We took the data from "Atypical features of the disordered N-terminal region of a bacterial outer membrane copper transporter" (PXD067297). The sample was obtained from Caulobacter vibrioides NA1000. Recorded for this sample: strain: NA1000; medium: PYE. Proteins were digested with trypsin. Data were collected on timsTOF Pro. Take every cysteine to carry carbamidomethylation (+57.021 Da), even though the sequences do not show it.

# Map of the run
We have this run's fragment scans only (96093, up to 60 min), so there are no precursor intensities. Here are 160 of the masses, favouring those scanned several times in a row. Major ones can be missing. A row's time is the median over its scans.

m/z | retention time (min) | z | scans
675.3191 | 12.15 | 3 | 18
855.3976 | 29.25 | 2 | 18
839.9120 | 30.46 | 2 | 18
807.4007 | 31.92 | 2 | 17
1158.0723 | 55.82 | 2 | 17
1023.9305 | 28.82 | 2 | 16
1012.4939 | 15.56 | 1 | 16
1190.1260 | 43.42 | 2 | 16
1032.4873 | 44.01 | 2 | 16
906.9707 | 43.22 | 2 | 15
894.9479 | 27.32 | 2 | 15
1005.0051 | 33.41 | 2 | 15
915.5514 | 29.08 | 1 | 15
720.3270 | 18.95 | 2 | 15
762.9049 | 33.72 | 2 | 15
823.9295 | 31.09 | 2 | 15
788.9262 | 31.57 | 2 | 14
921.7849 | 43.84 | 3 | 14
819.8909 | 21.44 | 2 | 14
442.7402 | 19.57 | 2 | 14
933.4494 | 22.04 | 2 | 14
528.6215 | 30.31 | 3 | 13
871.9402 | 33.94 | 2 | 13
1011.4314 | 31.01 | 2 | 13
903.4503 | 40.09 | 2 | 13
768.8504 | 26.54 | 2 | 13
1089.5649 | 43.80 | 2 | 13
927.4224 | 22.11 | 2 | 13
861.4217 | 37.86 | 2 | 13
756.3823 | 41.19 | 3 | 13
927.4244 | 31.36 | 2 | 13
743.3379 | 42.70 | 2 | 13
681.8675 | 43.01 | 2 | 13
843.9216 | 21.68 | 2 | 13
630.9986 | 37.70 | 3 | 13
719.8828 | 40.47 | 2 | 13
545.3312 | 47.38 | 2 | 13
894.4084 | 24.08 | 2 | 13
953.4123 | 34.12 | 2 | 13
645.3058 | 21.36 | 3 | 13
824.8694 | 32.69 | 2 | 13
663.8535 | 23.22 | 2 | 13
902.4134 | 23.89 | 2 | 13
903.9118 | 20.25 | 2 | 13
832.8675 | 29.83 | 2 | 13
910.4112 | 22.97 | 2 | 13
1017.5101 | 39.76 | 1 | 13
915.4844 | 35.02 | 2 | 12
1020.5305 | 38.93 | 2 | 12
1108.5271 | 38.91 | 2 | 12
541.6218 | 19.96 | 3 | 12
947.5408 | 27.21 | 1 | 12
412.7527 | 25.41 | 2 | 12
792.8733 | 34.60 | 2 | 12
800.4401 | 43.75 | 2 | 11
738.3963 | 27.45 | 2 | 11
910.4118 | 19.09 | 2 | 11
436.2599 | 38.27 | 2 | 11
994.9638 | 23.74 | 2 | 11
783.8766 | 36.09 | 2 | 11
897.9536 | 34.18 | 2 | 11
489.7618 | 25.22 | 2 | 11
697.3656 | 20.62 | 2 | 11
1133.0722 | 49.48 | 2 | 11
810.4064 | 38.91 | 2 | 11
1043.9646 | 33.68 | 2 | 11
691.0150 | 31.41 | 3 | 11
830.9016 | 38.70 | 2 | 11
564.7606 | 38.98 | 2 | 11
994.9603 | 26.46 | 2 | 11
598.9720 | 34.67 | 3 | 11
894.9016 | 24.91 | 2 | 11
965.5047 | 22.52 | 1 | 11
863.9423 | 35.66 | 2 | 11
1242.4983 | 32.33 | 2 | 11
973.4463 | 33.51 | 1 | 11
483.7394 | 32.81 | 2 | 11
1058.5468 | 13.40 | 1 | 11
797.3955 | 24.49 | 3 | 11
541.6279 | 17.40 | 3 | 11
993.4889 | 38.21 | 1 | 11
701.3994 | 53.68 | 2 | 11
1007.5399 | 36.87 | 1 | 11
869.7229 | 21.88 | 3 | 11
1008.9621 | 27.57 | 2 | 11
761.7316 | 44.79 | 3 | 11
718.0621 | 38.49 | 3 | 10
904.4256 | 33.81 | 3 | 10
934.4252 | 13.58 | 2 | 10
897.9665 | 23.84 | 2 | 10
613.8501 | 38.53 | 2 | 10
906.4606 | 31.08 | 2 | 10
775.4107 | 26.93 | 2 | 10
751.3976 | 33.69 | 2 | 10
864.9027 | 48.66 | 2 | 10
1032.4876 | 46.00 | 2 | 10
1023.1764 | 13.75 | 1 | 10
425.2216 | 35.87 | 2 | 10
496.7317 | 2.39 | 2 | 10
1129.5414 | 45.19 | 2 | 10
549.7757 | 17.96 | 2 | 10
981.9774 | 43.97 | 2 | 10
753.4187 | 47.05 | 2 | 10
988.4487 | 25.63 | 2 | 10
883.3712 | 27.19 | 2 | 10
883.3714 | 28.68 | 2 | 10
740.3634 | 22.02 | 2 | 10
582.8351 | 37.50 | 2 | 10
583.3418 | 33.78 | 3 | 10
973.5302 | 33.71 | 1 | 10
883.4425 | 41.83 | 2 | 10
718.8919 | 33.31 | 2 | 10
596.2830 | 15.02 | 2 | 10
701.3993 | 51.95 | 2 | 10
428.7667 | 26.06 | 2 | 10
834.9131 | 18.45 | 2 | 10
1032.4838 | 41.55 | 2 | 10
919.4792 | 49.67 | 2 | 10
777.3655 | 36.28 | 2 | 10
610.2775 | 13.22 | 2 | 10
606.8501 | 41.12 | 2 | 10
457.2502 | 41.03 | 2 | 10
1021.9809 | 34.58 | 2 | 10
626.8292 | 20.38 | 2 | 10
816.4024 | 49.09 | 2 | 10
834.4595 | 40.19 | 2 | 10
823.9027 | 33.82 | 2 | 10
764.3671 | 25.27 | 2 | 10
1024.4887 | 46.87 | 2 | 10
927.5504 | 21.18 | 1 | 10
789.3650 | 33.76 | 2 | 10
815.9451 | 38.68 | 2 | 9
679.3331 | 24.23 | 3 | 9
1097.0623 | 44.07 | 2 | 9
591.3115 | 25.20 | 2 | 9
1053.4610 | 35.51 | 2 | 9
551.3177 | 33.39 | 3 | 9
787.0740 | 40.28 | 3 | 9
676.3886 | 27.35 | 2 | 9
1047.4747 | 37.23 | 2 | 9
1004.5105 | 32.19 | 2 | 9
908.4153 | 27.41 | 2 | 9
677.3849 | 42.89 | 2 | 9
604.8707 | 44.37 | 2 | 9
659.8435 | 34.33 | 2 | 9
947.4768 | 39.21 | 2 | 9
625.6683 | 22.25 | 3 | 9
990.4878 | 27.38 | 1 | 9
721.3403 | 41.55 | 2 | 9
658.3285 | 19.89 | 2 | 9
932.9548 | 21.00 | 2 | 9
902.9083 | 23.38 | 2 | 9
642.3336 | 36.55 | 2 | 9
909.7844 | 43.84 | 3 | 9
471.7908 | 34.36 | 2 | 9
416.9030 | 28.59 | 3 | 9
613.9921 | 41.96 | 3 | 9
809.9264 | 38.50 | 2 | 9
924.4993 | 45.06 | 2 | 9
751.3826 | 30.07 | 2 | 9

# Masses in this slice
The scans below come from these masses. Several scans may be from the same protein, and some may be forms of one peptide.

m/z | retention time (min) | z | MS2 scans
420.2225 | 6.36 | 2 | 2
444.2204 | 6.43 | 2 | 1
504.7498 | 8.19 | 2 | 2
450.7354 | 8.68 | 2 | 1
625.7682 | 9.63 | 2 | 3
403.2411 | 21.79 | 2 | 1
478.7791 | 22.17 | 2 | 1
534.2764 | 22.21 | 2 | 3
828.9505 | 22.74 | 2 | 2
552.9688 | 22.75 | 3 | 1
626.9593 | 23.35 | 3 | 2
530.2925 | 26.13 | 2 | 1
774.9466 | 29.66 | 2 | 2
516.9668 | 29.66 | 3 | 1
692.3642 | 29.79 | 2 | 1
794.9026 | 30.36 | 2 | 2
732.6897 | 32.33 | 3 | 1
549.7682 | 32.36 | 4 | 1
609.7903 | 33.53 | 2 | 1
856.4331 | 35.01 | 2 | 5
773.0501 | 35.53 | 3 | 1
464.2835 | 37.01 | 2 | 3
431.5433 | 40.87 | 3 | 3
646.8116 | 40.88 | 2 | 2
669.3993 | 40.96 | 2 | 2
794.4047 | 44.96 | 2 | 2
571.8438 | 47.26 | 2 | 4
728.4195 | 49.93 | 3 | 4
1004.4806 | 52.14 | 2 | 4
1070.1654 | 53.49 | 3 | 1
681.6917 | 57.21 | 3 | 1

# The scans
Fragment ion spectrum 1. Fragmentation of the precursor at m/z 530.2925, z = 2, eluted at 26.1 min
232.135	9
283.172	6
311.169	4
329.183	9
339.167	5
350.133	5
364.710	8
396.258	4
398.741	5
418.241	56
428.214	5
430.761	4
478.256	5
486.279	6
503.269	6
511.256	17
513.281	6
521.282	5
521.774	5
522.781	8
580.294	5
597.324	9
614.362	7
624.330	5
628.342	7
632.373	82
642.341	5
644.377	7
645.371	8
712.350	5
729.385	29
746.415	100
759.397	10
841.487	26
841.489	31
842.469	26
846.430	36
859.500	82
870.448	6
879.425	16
Rank 1: AELNTLSVGR
Reliability: near certain
Annotation:
329.183,internal LNT
364.710,y7-H2O++
418.241,y4
428.214,b4
511.256,b5-H2O
614.362,y6-H2O
624.330,b6-H2O
632.373,y6
642.341,b6
712.350,b7-NH3
729.385,b7
746.415,y7
841.489,y8-H2O
842.469,y8-NH3
859.500,y8

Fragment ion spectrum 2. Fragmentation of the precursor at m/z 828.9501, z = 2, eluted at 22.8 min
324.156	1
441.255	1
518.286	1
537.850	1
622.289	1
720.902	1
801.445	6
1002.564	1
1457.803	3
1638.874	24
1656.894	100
Rank 1: QAAGLSEAKPVSTIER
Reliability: toss-up
Annotation:
518.286,y4
720.902,y14-NH3++
801.445,y7
1457.803,y14
1656.894,prec

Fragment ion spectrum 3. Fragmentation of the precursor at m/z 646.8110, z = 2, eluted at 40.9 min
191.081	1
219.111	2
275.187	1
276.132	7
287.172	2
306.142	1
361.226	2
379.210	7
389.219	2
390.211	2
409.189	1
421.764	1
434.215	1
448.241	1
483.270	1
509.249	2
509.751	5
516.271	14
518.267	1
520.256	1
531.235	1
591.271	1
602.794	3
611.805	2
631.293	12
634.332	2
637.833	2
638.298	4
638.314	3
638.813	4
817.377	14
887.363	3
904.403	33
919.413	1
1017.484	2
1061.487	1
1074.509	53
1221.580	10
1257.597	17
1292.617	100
Rank 1: AFGLSWDHFGR
Reliability: near certain
Annotation:
219.111,b2
276.132,b3
361.226,a4
379.210,y3
389.219,b4
409.189,y6++
509.249,y8++
516.271,y4
631.293,y5
638.298,prec-NH3++
817.377,y6
887.363,y7-NH3
904.403,y7
1017.484,y8
1061.487,b9
1074.509,y9
1221.580,y10
1292.617,prec

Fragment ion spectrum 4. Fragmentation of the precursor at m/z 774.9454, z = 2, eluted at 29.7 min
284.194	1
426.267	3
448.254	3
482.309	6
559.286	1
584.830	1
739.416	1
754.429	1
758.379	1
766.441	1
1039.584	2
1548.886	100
Rank 1: VAAALVEAGREPPLR
Reliability: toss-up
Annotation:
426.267,b5
448.254,y8++
482.309,y4
766.441,prec-NH3++
1548.886,prec

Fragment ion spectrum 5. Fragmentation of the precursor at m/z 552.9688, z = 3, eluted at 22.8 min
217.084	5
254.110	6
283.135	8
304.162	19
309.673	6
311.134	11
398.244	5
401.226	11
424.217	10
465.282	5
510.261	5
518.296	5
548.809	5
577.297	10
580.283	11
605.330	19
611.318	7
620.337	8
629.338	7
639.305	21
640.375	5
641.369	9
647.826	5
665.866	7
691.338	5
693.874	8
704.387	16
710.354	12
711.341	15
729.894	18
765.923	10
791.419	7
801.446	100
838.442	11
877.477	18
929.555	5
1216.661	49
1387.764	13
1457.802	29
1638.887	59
Rank 1: QAAGLSEAKPVSTIER
Reliability: near certain
Annotation:
217.084,internal SE
254.110,b3-NH3
304.162,y2
311.134,b4-NH3
401.226,y7++
424.217,b5-NH3
465.282,y8++
510.261,b6-H2O
518.296,y4
605.330,y5
639.305,b7-H2O
693.874,y13++
704.387,y6
710.354,b8-H2O
711.341,b8-NH3
801.446,y7
838.442,b9-H2O
929.555,y8
1216.661,y11
1457.802,y14

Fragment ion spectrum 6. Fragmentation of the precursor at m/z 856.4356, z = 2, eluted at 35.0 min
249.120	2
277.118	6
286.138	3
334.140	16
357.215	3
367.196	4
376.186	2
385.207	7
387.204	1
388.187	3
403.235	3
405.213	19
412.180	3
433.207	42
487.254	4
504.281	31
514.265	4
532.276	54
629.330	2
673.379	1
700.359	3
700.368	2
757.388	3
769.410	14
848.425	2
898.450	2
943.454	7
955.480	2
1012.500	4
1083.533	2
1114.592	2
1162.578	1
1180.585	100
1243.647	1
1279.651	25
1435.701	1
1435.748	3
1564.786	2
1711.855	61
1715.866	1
Rank 1: FEGVVPAGGEPGPLEEK
Reliability: near certain
Annotation:
249.120,a2
277.118,b2
286.138,internal EGV
334.140,b3
385.207,internal EGVV
405.213,a4
412.180,internal PAGGE
433.207,b4
504.281,a5
514.265,b5-H2O
532.276,b5
629.330,b6
700.368,b7
757.388,b8
769.410,y7
898.450,y8
943.454,b10
955.480,y9
1012.500,y10
1083.533,y11
1162.578,y12-H2O
1180.585,y12
1279.651,y13
1435.748,y15
1564.786,y16
1711.855,prec

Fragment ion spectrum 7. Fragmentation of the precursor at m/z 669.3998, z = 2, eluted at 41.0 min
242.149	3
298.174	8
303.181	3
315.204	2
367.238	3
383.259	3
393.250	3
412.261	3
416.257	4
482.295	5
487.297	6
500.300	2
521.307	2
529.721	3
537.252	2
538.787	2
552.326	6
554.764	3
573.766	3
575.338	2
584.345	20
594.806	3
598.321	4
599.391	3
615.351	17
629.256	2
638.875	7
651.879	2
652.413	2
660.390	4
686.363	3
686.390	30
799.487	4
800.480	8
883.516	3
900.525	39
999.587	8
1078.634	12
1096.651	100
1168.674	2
Rank 1: AVAPVTLAQALQR
Reliability: near certain
Annotation:
242.149,b3
298.174,internal PVT
303.181,y2
416.257,y3
482.295,internal PVTLA
487.297,y4
500.300,y9++
521.307,b6-H2O
575.338,y11-H2O++
584.345,y11++
598.321,y5-NH3
615.351,y5
652.413,b7
660.390,prec-H2O++
686.390,y6
799.487,y7
883.516,y8-NH3
900.525,y8
999.587,y9
1078.634,y10-H2O
1096.651,y10

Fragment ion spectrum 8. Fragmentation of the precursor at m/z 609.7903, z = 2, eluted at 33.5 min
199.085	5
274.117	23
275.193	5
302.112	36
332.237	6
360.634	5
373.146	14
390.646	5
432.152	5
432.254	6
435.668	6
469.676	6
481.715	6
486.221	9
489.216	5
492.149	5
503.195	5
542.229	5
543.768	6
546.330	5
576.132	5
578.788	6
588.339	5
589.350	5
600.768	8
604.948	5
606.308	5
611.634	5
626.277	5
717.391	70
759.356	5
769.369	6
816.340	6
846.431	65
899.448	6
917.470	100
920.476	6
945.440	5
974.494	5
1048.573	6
Rank 1: DWAEGDLASVR
Reliability: very likely
Annotation:
274.117,a2
302.112,b2
373.146,b3
432.254,y4
543.768,y10-NH3++
717.391,y7
846.431,y8
899.448,y9-H2O
917.470,y9

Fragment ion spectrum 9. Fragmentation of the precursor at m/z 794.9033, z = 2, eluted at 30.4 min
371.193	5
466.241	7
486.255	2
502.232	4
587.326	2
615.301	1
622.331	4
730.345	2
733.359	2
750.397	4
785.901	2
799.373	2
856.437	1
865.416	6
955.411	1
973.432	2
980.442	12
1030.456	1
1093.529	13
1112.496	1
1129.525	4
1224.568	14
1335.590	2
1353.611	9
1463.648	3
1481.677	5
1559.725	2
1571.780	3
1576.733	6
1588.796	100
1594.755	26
Rank 1: KIEDEQIAEWTAR
Reliability: very likely
Annotation:
486.255,b4
615.301,b5
733.359,y6
785.901,prec-H2O++
856.437,b7
1224.568,b10-H2O
1588.796,prec

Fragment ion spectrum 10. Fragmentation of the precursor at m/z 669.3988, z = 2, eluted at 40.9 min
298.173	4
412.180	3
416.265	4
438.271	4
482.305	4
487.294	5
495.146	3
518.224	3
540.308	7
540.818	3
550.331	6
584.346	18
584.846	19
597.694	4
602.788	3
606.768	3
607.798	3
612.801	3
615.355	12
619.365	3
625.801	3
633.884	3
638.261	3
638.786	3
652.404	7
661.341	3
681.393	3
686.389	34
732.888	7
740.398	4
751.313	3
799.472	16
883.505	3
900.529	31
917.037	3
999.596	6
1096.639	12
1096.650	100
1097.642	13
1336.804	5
The same precursor as scan 7 and at about the same time. Shared peaks include scan 7's y4, y5, y6, y7, y8, y9, y10 and y11++.
Rank 1: AVAPVTLAQALQR
Reliability: near certain
Annotation:
416.265,y3
438.271,b5
487.294,y4
540.308,y10-NH3++
584.346,y11++
584.846,y11++ isotope
615.355,y5
633.884,y12++
652.404,b7
686.389,y6
799.472,y7
883.505,y8-NH3
900.529,y8
999.596,y9
1096.650,y10

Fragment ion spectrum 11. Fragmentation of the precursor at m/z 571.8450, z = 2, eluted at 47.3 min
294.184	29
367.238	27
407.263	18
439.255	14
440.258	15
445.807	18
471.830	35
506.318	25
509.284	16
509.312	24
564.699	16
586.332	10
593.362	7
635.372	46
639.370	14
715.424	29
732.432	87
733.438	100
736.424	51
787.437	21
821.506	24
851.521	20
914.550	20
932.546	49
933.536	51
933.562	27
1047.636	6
Rank 1: PITVPEVLFK
Reliability: near certain
Annotation:
294.184,y2
407.263,y3
439.255,internal PEVL
635.372,y5
732.432,y6
736.424,b7
914.550,y8-H2O
932.546,y8

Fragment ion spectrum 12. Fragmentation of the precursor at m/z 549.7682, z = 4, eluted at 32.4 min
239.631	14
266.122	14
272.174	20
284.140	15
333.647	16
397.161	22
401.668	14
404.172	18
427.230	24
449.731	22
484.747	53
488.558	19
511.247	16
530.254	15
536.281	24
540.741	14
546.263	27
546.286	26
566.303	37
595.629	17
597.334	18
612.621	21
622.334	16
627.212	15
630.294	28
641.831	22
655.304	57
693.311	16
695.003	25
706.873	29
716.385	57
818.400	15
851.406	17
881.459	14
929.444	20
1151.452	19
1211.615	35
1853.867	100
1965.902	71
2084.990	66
Rank 1: LTQHFCQALEDHGLIEER
Reliability: very likely
Annotation:
427.230,y7++
484.747,y8++
540.741,y9-NH3++
546.286,y4
695.003,y17+++
716.385,y6
1853.867,y15

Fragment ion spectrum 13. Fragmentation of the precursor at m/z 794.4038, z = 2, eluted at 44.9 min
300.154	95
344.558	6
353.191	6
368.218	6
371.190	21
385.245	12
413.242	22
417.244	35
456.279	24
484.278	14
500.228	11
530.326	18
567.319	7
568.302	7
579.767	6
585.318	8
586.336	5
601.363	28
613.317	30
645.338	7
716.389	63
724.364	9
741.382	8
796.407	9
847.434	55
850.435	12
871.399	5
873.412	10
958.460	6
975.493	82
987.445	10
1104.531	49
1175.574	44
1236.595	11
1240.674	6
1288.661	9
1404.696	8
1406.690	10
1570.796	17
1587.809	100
Rank 1: LADLAEQMDAIEIR
Reliability: near certain
Annotation:
300.154,b3
371.190,internal ADLA
385.245,a4
413.242,b4
417.244,y3
456.279,a5
484.278,b5
530.326,y4
579.767,y10-NH3++
601.363,y5
613.317,b6
716.389,y6
724.364,b7-NH3
741.382,b7
847.434,y7
958.460,y8-NH3
975.493,y8
987.445,b9
1104.531,y9
1175.574,y10
1288.661,y11
1587.809,prec

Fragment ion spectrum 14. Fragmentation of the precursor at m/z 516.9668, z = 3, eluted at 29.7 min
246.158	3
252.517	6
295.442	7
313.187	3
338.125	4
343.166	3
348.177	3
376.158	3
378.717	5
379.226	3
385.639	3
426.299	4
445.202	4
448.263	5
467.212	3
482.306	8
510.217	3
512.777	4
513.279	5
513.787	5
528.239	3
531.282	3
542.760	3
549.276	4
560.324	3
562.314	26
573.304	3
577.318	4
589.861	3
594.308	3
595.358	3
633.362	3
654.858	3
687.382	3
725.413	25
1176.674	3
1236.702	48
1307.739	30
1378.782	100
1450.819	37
Rank 1: VAAALVEAGREPPLR
Reliability: near certain
Annotation:
313.187,b4
448.263,y8++
482.306,y4
512.777,y9++
513.279,y9++ isotope
562.314,y10++
725.413,b8
1236.702,y11
1307.739,y12
1378.782,y13

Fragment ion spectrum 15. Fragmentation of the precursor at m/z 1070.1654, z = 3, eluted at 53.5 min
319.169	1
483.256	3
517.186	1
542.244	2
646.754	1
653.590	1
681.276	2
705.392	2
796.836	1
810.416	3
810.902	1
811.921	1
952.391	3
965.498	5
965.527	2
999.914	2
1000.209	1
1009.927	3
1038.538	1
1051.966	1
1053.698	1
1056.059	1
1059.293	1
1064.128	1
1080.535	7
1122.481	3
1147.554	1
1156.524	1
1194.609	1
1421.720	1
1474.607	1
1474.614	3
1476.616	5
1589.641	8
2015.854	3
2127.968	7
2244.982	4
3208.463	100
Rank 1: ARGDQCDNCGNLLDPTDLIDPYSVISGSR
Reliability: very likely
Annotation:
319.169,y3
483.256,y9++
681.276,b12++
705.392,y7
810.416,y15++
965.498,y9
999.914,b18-NH3++
1080.535,y10
1122.481,b20++
1421.720,y13
1474.614,b13
1589.641,b14
2015.854,b18
3208.463,prec

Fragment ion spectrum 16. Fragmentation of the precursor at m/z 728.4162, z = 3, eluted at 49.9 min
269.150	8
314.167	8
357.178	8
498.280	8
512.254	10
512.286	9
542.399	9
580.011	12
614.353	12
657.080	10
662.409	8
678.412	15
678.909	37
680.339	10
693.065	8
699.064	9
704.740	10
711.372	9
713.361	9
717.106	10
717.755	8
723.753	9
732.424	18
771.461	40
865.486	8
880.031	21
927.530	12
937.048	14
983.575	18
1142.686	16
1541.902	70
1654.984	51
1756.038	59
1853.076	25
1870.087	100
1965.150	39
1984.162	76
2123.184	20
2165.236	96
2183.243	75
Compared with scan 1, the neutral mass is about 1123.66 Da heavier. Shifted by that mass: scan 1's y4 to 1541.902 (y14 here), y6 to 1756.038 (y16 here), y7 to 1870.087 (y17 here).
Rank 1: AELNTLSVGRPITVPEVLFK
Reliability: very likely
Annotation:
314.167,b3
357.178,internal ELN
512.286,b10-H2O++
678.412,y12++
704.740,y19+++
711.372,b7-H2O
732.424,y6
771.461,y14++
983.575,y18-NH3++
1142.686,y10
1541.902,y14
1654.984,y15
1756.038,y16
1853.076,y17-NH3
1870.087,y17
1965.150,y18-H2O
2183.243,prec

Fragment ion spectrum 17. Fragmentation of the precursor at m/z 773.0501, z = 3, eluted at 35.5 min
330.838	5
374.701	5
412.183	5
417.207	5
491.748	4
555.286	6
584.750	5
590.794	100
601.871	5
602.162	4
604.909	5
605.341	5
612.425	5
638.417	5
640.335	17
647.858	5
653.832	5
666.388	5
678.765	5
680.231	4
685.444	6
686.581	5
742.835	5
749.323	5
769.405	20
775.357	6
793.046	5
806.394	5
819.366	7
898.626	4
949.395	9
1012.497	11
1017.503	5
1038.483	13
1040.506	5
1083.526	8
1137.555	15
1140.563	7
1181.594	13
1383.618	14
Compared with scan 6, this peptide measures about 605.27 Da heavier. The peaks in common include that scan's y7, y10 and y11. Moved by the same mass: scan 6's b4 to 1038.483 (b9 here), b5 to 1137.555 (b10 here).
Rank 1: FNESKFEGVVPAGGEPGPLEEK
Reliability: toss-up
Annotation:
412.183,internal PAGGE
590.794,y12++
640.335,y13++
769.405,y7
1012.497,y10
1038.483,b9
1083.526,y11
1137.555,b10

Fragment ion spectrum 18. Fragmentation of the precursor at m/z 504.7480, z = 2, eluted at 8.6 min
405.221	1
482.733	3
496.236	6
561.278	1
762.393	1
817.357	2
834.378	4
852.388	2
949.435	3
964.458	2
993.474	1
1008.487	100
Rank 1: RFEQTGDR
Reliability: very likely
Annotation:
405.221,a3
496.236,prec-NH3++
561.278,b4
817.357,b7-NH3
834.378,b7
852.388,y7
1008.487,prec

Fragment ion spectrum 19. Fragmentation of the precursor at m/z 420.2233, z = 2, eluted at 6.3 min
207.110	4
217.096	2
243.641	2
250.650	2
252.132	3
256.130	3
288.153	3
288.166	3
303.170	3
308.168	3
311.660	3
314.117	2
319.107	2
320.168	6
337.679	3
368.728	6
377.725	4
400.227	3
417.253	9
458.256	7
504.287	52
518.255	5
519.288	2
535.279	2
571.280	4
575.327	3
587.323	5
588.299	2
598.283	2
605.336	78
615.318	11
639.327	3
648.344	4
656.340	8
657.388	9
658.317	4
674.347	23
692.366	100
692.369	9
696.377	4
Rank 1: FSTSNKR
Reliability: near certain
Annotation:
207.110,a2
217.096,b2-H2O
243.641,y4-H2O++
303.170,y5++
337.679,y6-H2O++
400.227,y3-NH3
417.253,y3
504.287,y4
587.323,y5-H2O
588.299,y5-NH3
605.336,y5
674.347,y6-H2O
692.369,y6

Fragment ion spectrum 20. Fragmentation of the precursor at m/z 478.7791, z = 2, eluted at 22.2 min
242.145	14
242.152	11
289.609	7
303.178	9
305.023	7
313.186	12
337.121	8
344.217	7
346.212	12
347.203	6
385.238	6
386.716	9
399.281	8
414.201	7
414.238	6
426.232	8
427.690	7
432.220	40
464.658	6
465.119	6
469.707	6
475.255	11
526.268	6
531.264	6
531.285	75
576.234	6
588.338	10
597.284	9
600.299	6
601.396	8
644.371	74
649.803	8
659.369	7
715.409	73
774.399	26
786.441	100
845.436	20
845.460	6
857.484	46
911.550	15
Relative to scan 14, this peptide measures about 592.33 Da lighter. Recurring here: scan 14's b4. Shifted by that mass: scan 14's y11 to 644.371 (y6 here), y12 to 715.409 (y7 here), y13 to 786.441 (y8 here).
Rank 1: VAAALVEAGR
Reliability: near certain
Annotation:
242.152,b3
303.178,y3
313.186,b4
432.220,y4
531.285,y5
644.371,y6
715.409,y7
786.441,y8
857.484,y9

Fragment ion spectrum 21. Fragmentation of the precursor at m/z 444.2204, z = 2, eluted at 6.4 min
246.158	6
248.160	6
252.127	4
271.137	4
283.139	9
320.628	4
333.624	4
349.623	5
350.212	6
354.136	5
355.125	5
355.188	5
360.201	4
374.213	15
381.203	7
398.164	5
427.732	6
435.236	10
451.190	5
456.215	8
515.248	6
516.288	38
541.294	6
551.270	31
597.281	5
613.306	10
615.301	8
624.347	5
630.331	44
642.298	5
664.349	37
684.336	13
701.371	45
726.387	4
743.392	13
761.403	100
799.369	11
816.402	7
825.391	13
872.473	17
Rank 1: ADANAAQAR
Reliability: near certain
Annotation:
246.158,y2
354.136,b4-H2O
355.125,b4-NH3
374.213,y3
516.288,y5
613.306,y6-NH3
630.331,y6
684.336,y7-NH3
701.371,y7
799.369,y8-NH3
816.402,y8

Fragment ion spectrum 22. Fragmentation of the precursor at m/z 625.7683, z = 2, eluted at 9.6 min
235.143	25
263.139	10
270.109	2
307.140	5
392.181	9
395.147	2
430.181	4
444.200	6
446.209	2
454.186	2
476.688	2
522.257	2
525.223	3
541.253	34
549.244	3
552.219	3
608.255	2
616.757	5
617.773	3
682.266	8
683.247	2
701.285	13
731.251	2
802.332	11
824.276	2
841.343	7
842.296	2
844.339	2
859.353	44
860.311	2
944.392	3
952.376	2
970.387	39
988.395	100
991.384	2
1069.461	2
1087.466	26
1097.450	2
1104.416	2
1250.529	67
Rank 1: YVEGTCPHCK
Reliability: near certain
Annotation:
235.143,a2
263.139,b2
307.140,y2
392.181,b3
395.147,internal CPH
430.181,y7++
444.200,y3
541.253,y4
616.757,prec-H2O++
701.285,y5
802.332,y6
841.343,y7-H2O
859.353,y7
944.392,b8
970.387,y8-H2O
988.395,y8
1069.461,y9-H2O
1087.466,y9
1104.416,b9
1250.529,prec

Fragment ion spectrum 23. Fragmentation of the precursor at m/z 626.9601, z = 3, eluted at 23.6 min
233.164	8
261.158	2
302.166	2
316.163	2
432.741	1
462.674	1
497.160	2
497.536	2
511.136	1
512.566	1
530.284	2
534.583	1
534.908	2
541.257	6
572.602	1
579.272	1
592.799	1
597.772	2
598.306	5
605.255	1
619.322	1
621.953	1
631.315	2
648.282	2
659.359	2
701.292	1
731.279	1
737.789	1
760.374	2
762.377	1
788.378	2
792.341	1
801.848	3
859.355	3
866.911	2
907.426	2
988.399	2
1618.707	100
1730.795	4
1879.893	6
Relative to scan 22, this peptide measures about 628.34 Da heavier. Shared peaks include that scan's y4, y5, y7 and y8.
Rank 1: FLPDRYVEGTCPHCK
Reliability: very likely
Annotation:
233.164,a2
261.158,b2
541.257,y4
701.292,y5
859.355,y7
988.399,y8
1618.707,y13

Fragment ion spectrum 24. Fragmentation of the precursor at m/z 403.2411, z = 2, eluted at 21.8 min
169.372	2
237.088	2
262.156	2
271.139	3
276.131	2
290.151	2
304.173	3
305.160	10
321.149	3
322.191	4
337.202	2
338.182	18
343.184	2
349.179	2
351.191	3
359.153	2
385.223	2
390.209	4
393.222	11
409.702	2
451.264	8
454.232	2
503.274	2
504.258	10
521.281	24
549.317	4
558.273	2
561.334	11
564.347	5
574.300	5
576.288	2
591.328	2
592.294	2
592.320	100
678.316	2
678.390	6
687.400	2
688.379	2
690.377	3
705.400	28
Rank 1: VIAQAFR selected as M+1
Reliability: very likely
Annotation:
271.139,internal AQA
304.173,y2-H2O
305.160,y2-NH3
322.191,y2
393.222,y3
503.274,y4-H2O
504.258,y4-NH3
521.281,y4
592.320,y5
688.379,y6-NH3
705.400,y6

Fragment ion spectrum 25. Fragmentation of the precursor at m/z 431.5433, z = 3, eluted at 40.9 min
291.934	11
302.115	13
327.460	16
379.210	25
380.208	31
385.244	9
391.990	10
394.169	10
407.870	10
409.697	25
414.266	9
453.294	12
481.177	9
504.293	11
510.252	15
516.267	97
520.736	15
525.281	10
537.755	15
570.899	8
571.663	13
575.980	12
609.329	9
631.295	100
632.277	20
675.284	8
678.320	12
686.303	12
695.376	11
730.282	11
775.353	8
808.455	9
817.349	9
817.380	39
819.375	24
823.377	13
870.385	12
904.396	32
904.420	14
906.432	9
The same neutral mass as scan 3, at another charge and at about the same time. The peaks in common include that scan's y3, y4, y5, y6 and y7.
Rank 1: AFGLSWDHFGR
Reliability: near certain
Annotation:
302.115,internal WD
379.210,y3
516.267,y4
537.755,y9++
631.295,y5
817.380,y6
904.396,y7

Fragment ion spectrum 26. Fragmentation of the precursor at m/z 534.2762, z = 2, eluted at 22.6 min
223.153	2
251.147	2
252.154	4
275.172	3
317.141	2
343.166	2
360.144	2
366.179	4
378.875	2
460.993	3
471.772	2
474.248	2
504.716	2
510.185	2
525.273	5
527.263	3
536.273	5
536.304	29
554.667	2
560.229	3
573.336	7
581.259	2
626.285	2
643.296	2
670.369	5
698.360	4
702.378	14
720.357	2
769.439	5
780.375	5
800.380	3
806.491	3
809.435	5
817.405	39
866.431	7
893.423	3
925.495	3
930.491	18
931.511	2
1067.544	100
Rank 1: HLDEGLIDR
Reliability: near certain
Annotation:
223.153,a2
251.147,b2
366.179,b3
525.273,prec-H2O++
573.336,y5
702.378,y6
800.380,y7-NH3
817.405,y7
930.491,y8
1067.544,prec

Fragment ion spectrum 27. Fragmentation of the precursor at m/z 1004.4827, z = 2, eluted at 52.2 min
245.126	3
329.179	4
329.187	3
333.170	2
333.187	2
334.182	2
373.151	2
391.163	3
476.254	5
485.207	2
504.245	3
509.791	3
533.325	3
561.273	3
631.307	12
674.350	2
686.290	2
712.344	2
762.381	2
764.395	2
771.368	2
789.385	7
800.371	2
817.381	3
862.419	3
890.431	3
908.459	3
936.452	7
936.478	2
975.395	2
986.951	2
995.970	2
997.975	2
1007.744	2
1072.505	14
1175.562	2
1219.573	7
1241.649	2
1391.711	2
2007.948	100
Rank 1: IGDAFGLDFPASWPSNDAK
Reliability: very likely
Annotation:
391.163,internal GDAF
476.254,a5
504.245,b5
561.273,b6
631.307,y6
674.350,b7
771.368,b8-H2O
789.385,b8
800.371,y7-NH3
817.381,y7
936.452,b9
995.970,prec-NH3++
1072.505,y10
1219.573,y11
2007.948,prec

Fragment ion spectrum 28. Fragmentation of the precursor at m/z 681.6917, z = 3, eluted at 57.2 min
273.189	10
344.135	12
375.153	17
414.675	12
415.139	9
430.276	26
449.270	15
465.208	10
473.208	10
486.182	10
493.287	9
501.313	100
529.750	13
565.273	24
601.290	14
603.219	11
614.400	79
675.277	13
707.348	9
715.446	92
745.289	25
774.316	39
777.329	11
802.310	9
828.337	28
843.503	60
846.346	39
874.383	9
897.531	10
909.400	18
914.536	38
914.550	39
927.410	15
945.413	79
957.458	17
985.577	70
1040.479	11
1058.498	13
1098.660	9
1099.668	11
Rank 1: TASDEAEAAVLAAQTLALAAR
Reliability: near certain
Annotation:
375.153,b4
430.276,y4
486.182,b5-H2O
493.287,y10++
501.313,y5
614.400,y6
715.446,y7
828.337,b9-H2O
843.503,y8
846.346,b9
914.536,y9
927.410,b10-H2O
945.413,b10
985.577,y10
1040.479,b11-H2O
1058.498,b11
1098.660,y11
1099.668,y11 isotope

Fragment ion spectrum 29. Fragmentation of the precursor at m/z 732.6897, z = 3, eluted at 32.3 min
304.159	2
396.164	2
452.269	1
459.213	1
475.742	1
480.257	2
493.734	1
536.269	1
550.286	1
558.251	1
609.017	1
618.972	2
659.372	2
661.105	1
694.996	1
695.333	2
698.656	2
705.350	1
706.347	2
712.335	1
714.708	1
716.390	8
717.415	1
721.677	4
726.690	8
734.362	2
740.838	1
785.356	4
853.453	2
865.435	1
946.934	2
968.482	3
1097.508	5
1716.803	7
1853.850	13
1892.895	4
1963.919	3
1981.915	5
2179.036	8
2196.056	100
Same neutral mass as scan 12, at another charge and at about the same time. Recurring here: that scan's y6, y15 and y17+++.
Rank 1: LTQHFCQALEDHGLIEER
Reliability: near certain
Annotation:
304.159,y2
475.742,y8-H2O++
480.257,b4
493.734,b8++
659.372,y5
694.996,y17+++
695.333,y17+++ isotope
705.350,y12++
716.390,y6
726.690,prec-H2O+++
740.838,b12++
785.356,y13++
853.453,y7
946.934,b16++
968.482,y8
1097.508,y9
1716.803,y14
1853.850,y15
1892.895,b16
1963.919,y16-H2O
1981.915,y16
2196.056,prec

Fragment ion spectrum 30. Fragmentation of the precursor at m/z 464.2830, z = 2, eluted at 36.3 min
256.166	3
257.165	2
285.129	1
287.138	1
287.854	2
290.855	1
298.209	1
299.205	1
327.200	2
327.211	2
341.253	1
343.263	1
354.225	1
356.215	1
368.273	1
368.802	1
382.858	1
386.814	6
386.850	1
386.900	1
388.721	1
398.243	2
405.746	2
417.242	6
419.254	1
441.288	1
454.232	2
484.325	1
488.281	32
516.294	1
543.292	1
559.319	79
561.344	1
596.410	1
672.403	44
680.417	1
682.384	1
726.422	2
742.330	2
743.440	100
Rank 1: ALALAALER
Reliability: near certain
Annotation:
256.166,b3
287.138,y2-NH3
327.200,internal ALAA
417.242,y3
488.281,y4
559.319,y5
672.403,y6
743.440,y7

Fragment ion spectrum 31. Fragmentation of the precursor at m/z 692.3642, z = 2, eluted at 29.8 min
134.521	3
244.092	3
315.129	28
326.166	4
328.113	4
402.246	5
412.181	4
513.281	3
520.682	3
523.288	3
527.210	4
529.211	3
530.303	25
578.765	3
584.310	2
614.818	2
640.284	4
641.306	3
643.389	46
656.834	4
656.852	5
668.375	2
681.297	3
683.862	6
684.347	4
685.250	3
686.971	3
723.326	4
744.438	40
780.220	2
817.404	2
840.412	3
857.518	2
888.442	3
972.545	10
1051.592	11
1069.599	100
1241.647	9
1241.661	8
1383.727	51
Rank 1: AAGDPDLTIQAGVR
Reliability: near certain
Annotation:
244.092,internal AGD
315.129,b4
328.113,internal DPD
402.246,y4
412.181,b5
513.281,y5-NH3
527.210,b6
530.303,y5
584.310,y11-NH3++
643.389,y6
656.852,y13++
723.326,b8-H2O
744.438,y7
857.518,y8
972.545,y9
1051.592,y10-H2O
1069.599,y10
1241.647,y12
1383.727,prec

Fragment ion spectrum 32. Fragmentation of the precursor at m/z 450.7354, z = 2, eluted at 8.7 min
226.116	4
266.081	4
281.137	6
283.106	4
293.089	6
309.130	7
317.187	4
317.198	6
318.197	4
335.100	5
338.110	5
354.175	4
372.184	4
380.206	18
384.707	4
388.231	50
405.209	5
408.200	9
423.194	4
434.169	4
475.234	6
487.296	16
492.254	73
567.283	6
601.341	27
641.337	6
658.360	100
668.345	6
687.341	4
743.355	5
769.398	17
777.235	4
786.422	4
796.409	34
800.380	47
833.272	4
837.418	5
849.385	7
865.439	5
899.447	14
Rank 1: NQGNVAAAR
Reliability: near certain
Annotation:
283.106,b3-NH3
317.198,y3
388.231,y4
487.296,y5
601.341,y6
641.337,y7-NH3
658.360,y7
769.398,y8-NH3
786.422,y8
Another precursor seems to contribute: VGGGHPGYR/2 at m/z 450.23, with b5 408.200, y4 492.254, y7 743.355, y8 800.380

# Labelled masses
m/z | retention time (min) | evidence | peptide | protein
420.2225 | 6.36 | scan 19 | FSTSNKR | metG
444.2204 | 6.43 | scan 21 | ADANAAQAR | Nickel-cobalt-cadmium resistance protein NccC (A0A0H3CA14)
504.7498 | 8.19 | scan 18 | RFEQTGDR | Nickel-cobalt-cadmium resistance protein NccC (A0A0H3CA14)
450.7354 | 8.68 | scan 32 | NQGNVAAAR | Nickel-cobalt-cadmium resistance protein NccC (A0A0H3CA14)
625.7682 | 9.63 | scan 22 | YVEGTCPHCK | metG
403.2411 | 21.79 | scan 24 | VIAQAFR selected as M+1 | carB
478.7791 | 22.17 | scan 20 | VAAALVEAGR | Nickel-cobalt-cadmium resistance protein NccC (A0A0H3CA14)
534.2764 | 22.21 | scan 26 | HLDEGLIDR | metG
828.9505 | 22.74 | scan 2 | QAAGLSEAKPVSTIER (uncertain) | GumN superfamily protein (A0A0H3CEF6), if the peptide is right
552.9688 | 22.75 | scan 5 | QAAGLSEAKPVSTIER | GumN superfamily protein (A0A0H3CEF6)
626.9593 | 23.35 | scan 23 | FLPDRYVEGTCPHCK | metG
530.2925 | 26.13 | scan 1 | AELNTLSVGR | metG
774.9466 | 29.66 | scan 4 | VAAALVEAGREPPLR (uncertain) | Nickel-cobalt-cadmium resistance protein NccC (A0A0H3CA14), if the peptide is right
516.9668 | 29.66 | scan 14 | VAAALVEAGREPPLR | Nickel-cobalt-cadmium resistance protein NccC (A0A0H3CA14)
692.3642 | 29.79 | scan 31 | AAGDPDLTIQAGVR | Nickel-cobalt-cadmium resistance protein NccC (A0A0H3CA14)
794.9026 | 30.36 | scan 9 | KIEDEQIAEWTAR | metG
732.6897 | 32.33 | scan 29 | LTQHFCQALEDHGLIEER | metG
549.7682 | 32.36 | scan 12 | LTQHFCQALEDHGLIEER | metG
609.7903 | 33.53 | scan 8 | DWAEGDLASVR | GumN superfamily protein (A0A0H3CEF6)
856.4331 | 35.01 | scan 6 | FEGVVPAGGEPGPLEEK | metG
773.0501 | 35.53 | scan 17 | FNESKFEGVVPAGGEPGPLEEK (uncertain) | metG, if the peptide is right
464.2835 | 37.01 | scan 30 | ALALAALER | Nickel-cobalt-cadmium resistance protein NccC (A0A0H3CA14)
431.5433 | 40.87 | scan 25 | AFGLSWDHFGR | metG
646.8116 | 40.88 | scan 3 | AFGLSWDHFGR | metG
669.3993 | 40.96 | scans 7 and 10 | AVAPVTLAQALQR | Nickel-cobalt-cadmium resistance protein NccC (A0A0H3CA14)
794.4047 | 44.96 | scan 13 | LADLAEQMDAIEIR | metG
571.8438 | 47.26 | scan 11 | PITVPEVLFK | metG
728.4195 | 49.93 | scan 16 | AELNTLSVGRPITVPEVLFK | metG
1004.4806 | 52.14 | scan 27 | IGDAFGLDFPASWPSNDAK | metG
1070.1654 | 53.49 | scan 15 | ARGDQCDNCGNLLDPTDLIDPYSVISGSR | metG
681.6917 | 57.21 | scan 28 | TASDEAEAAVLAAQTLALAAR | Nickel-cobalt-cadmium resistance protein NccC (A0A0H3CA14)

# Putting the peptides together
- Scans 1, 3, 6, 9, 11, 12, 13, 15, 16, 19, 22, 23, 25, 26, 27 and 29: 14 peptides of Methionine--tRNA ligase (metG, B8H5U4). These scans cover residues 84-94, 103-120, 133-147, 151-179, 221-229, 343-349, 413-429, 438-451 and 513-564 of its 569 residues. Scan 17 may belong here too.
- Scans 5 and 8: 2 peptides of GumN superfamily protein (CCNA_03815, A0A0H3CEF6). These scans cover residues 167-182 and 238-248 of its 322 residues. Scan 2 may belong here too.
- Scans 7, 10, 14, 18, 20, 21, 28, 30, 31 and 32: 9 peptides of Nickel-cobalt-cadmium resistance protein NccC (CCNA_02806, A0A0H3CA14). These scans cover residues 27-39, 166-180, 186-206, 262-283, 299-316 and 396-404 of its 412 residues. Scan 4 may belong here too.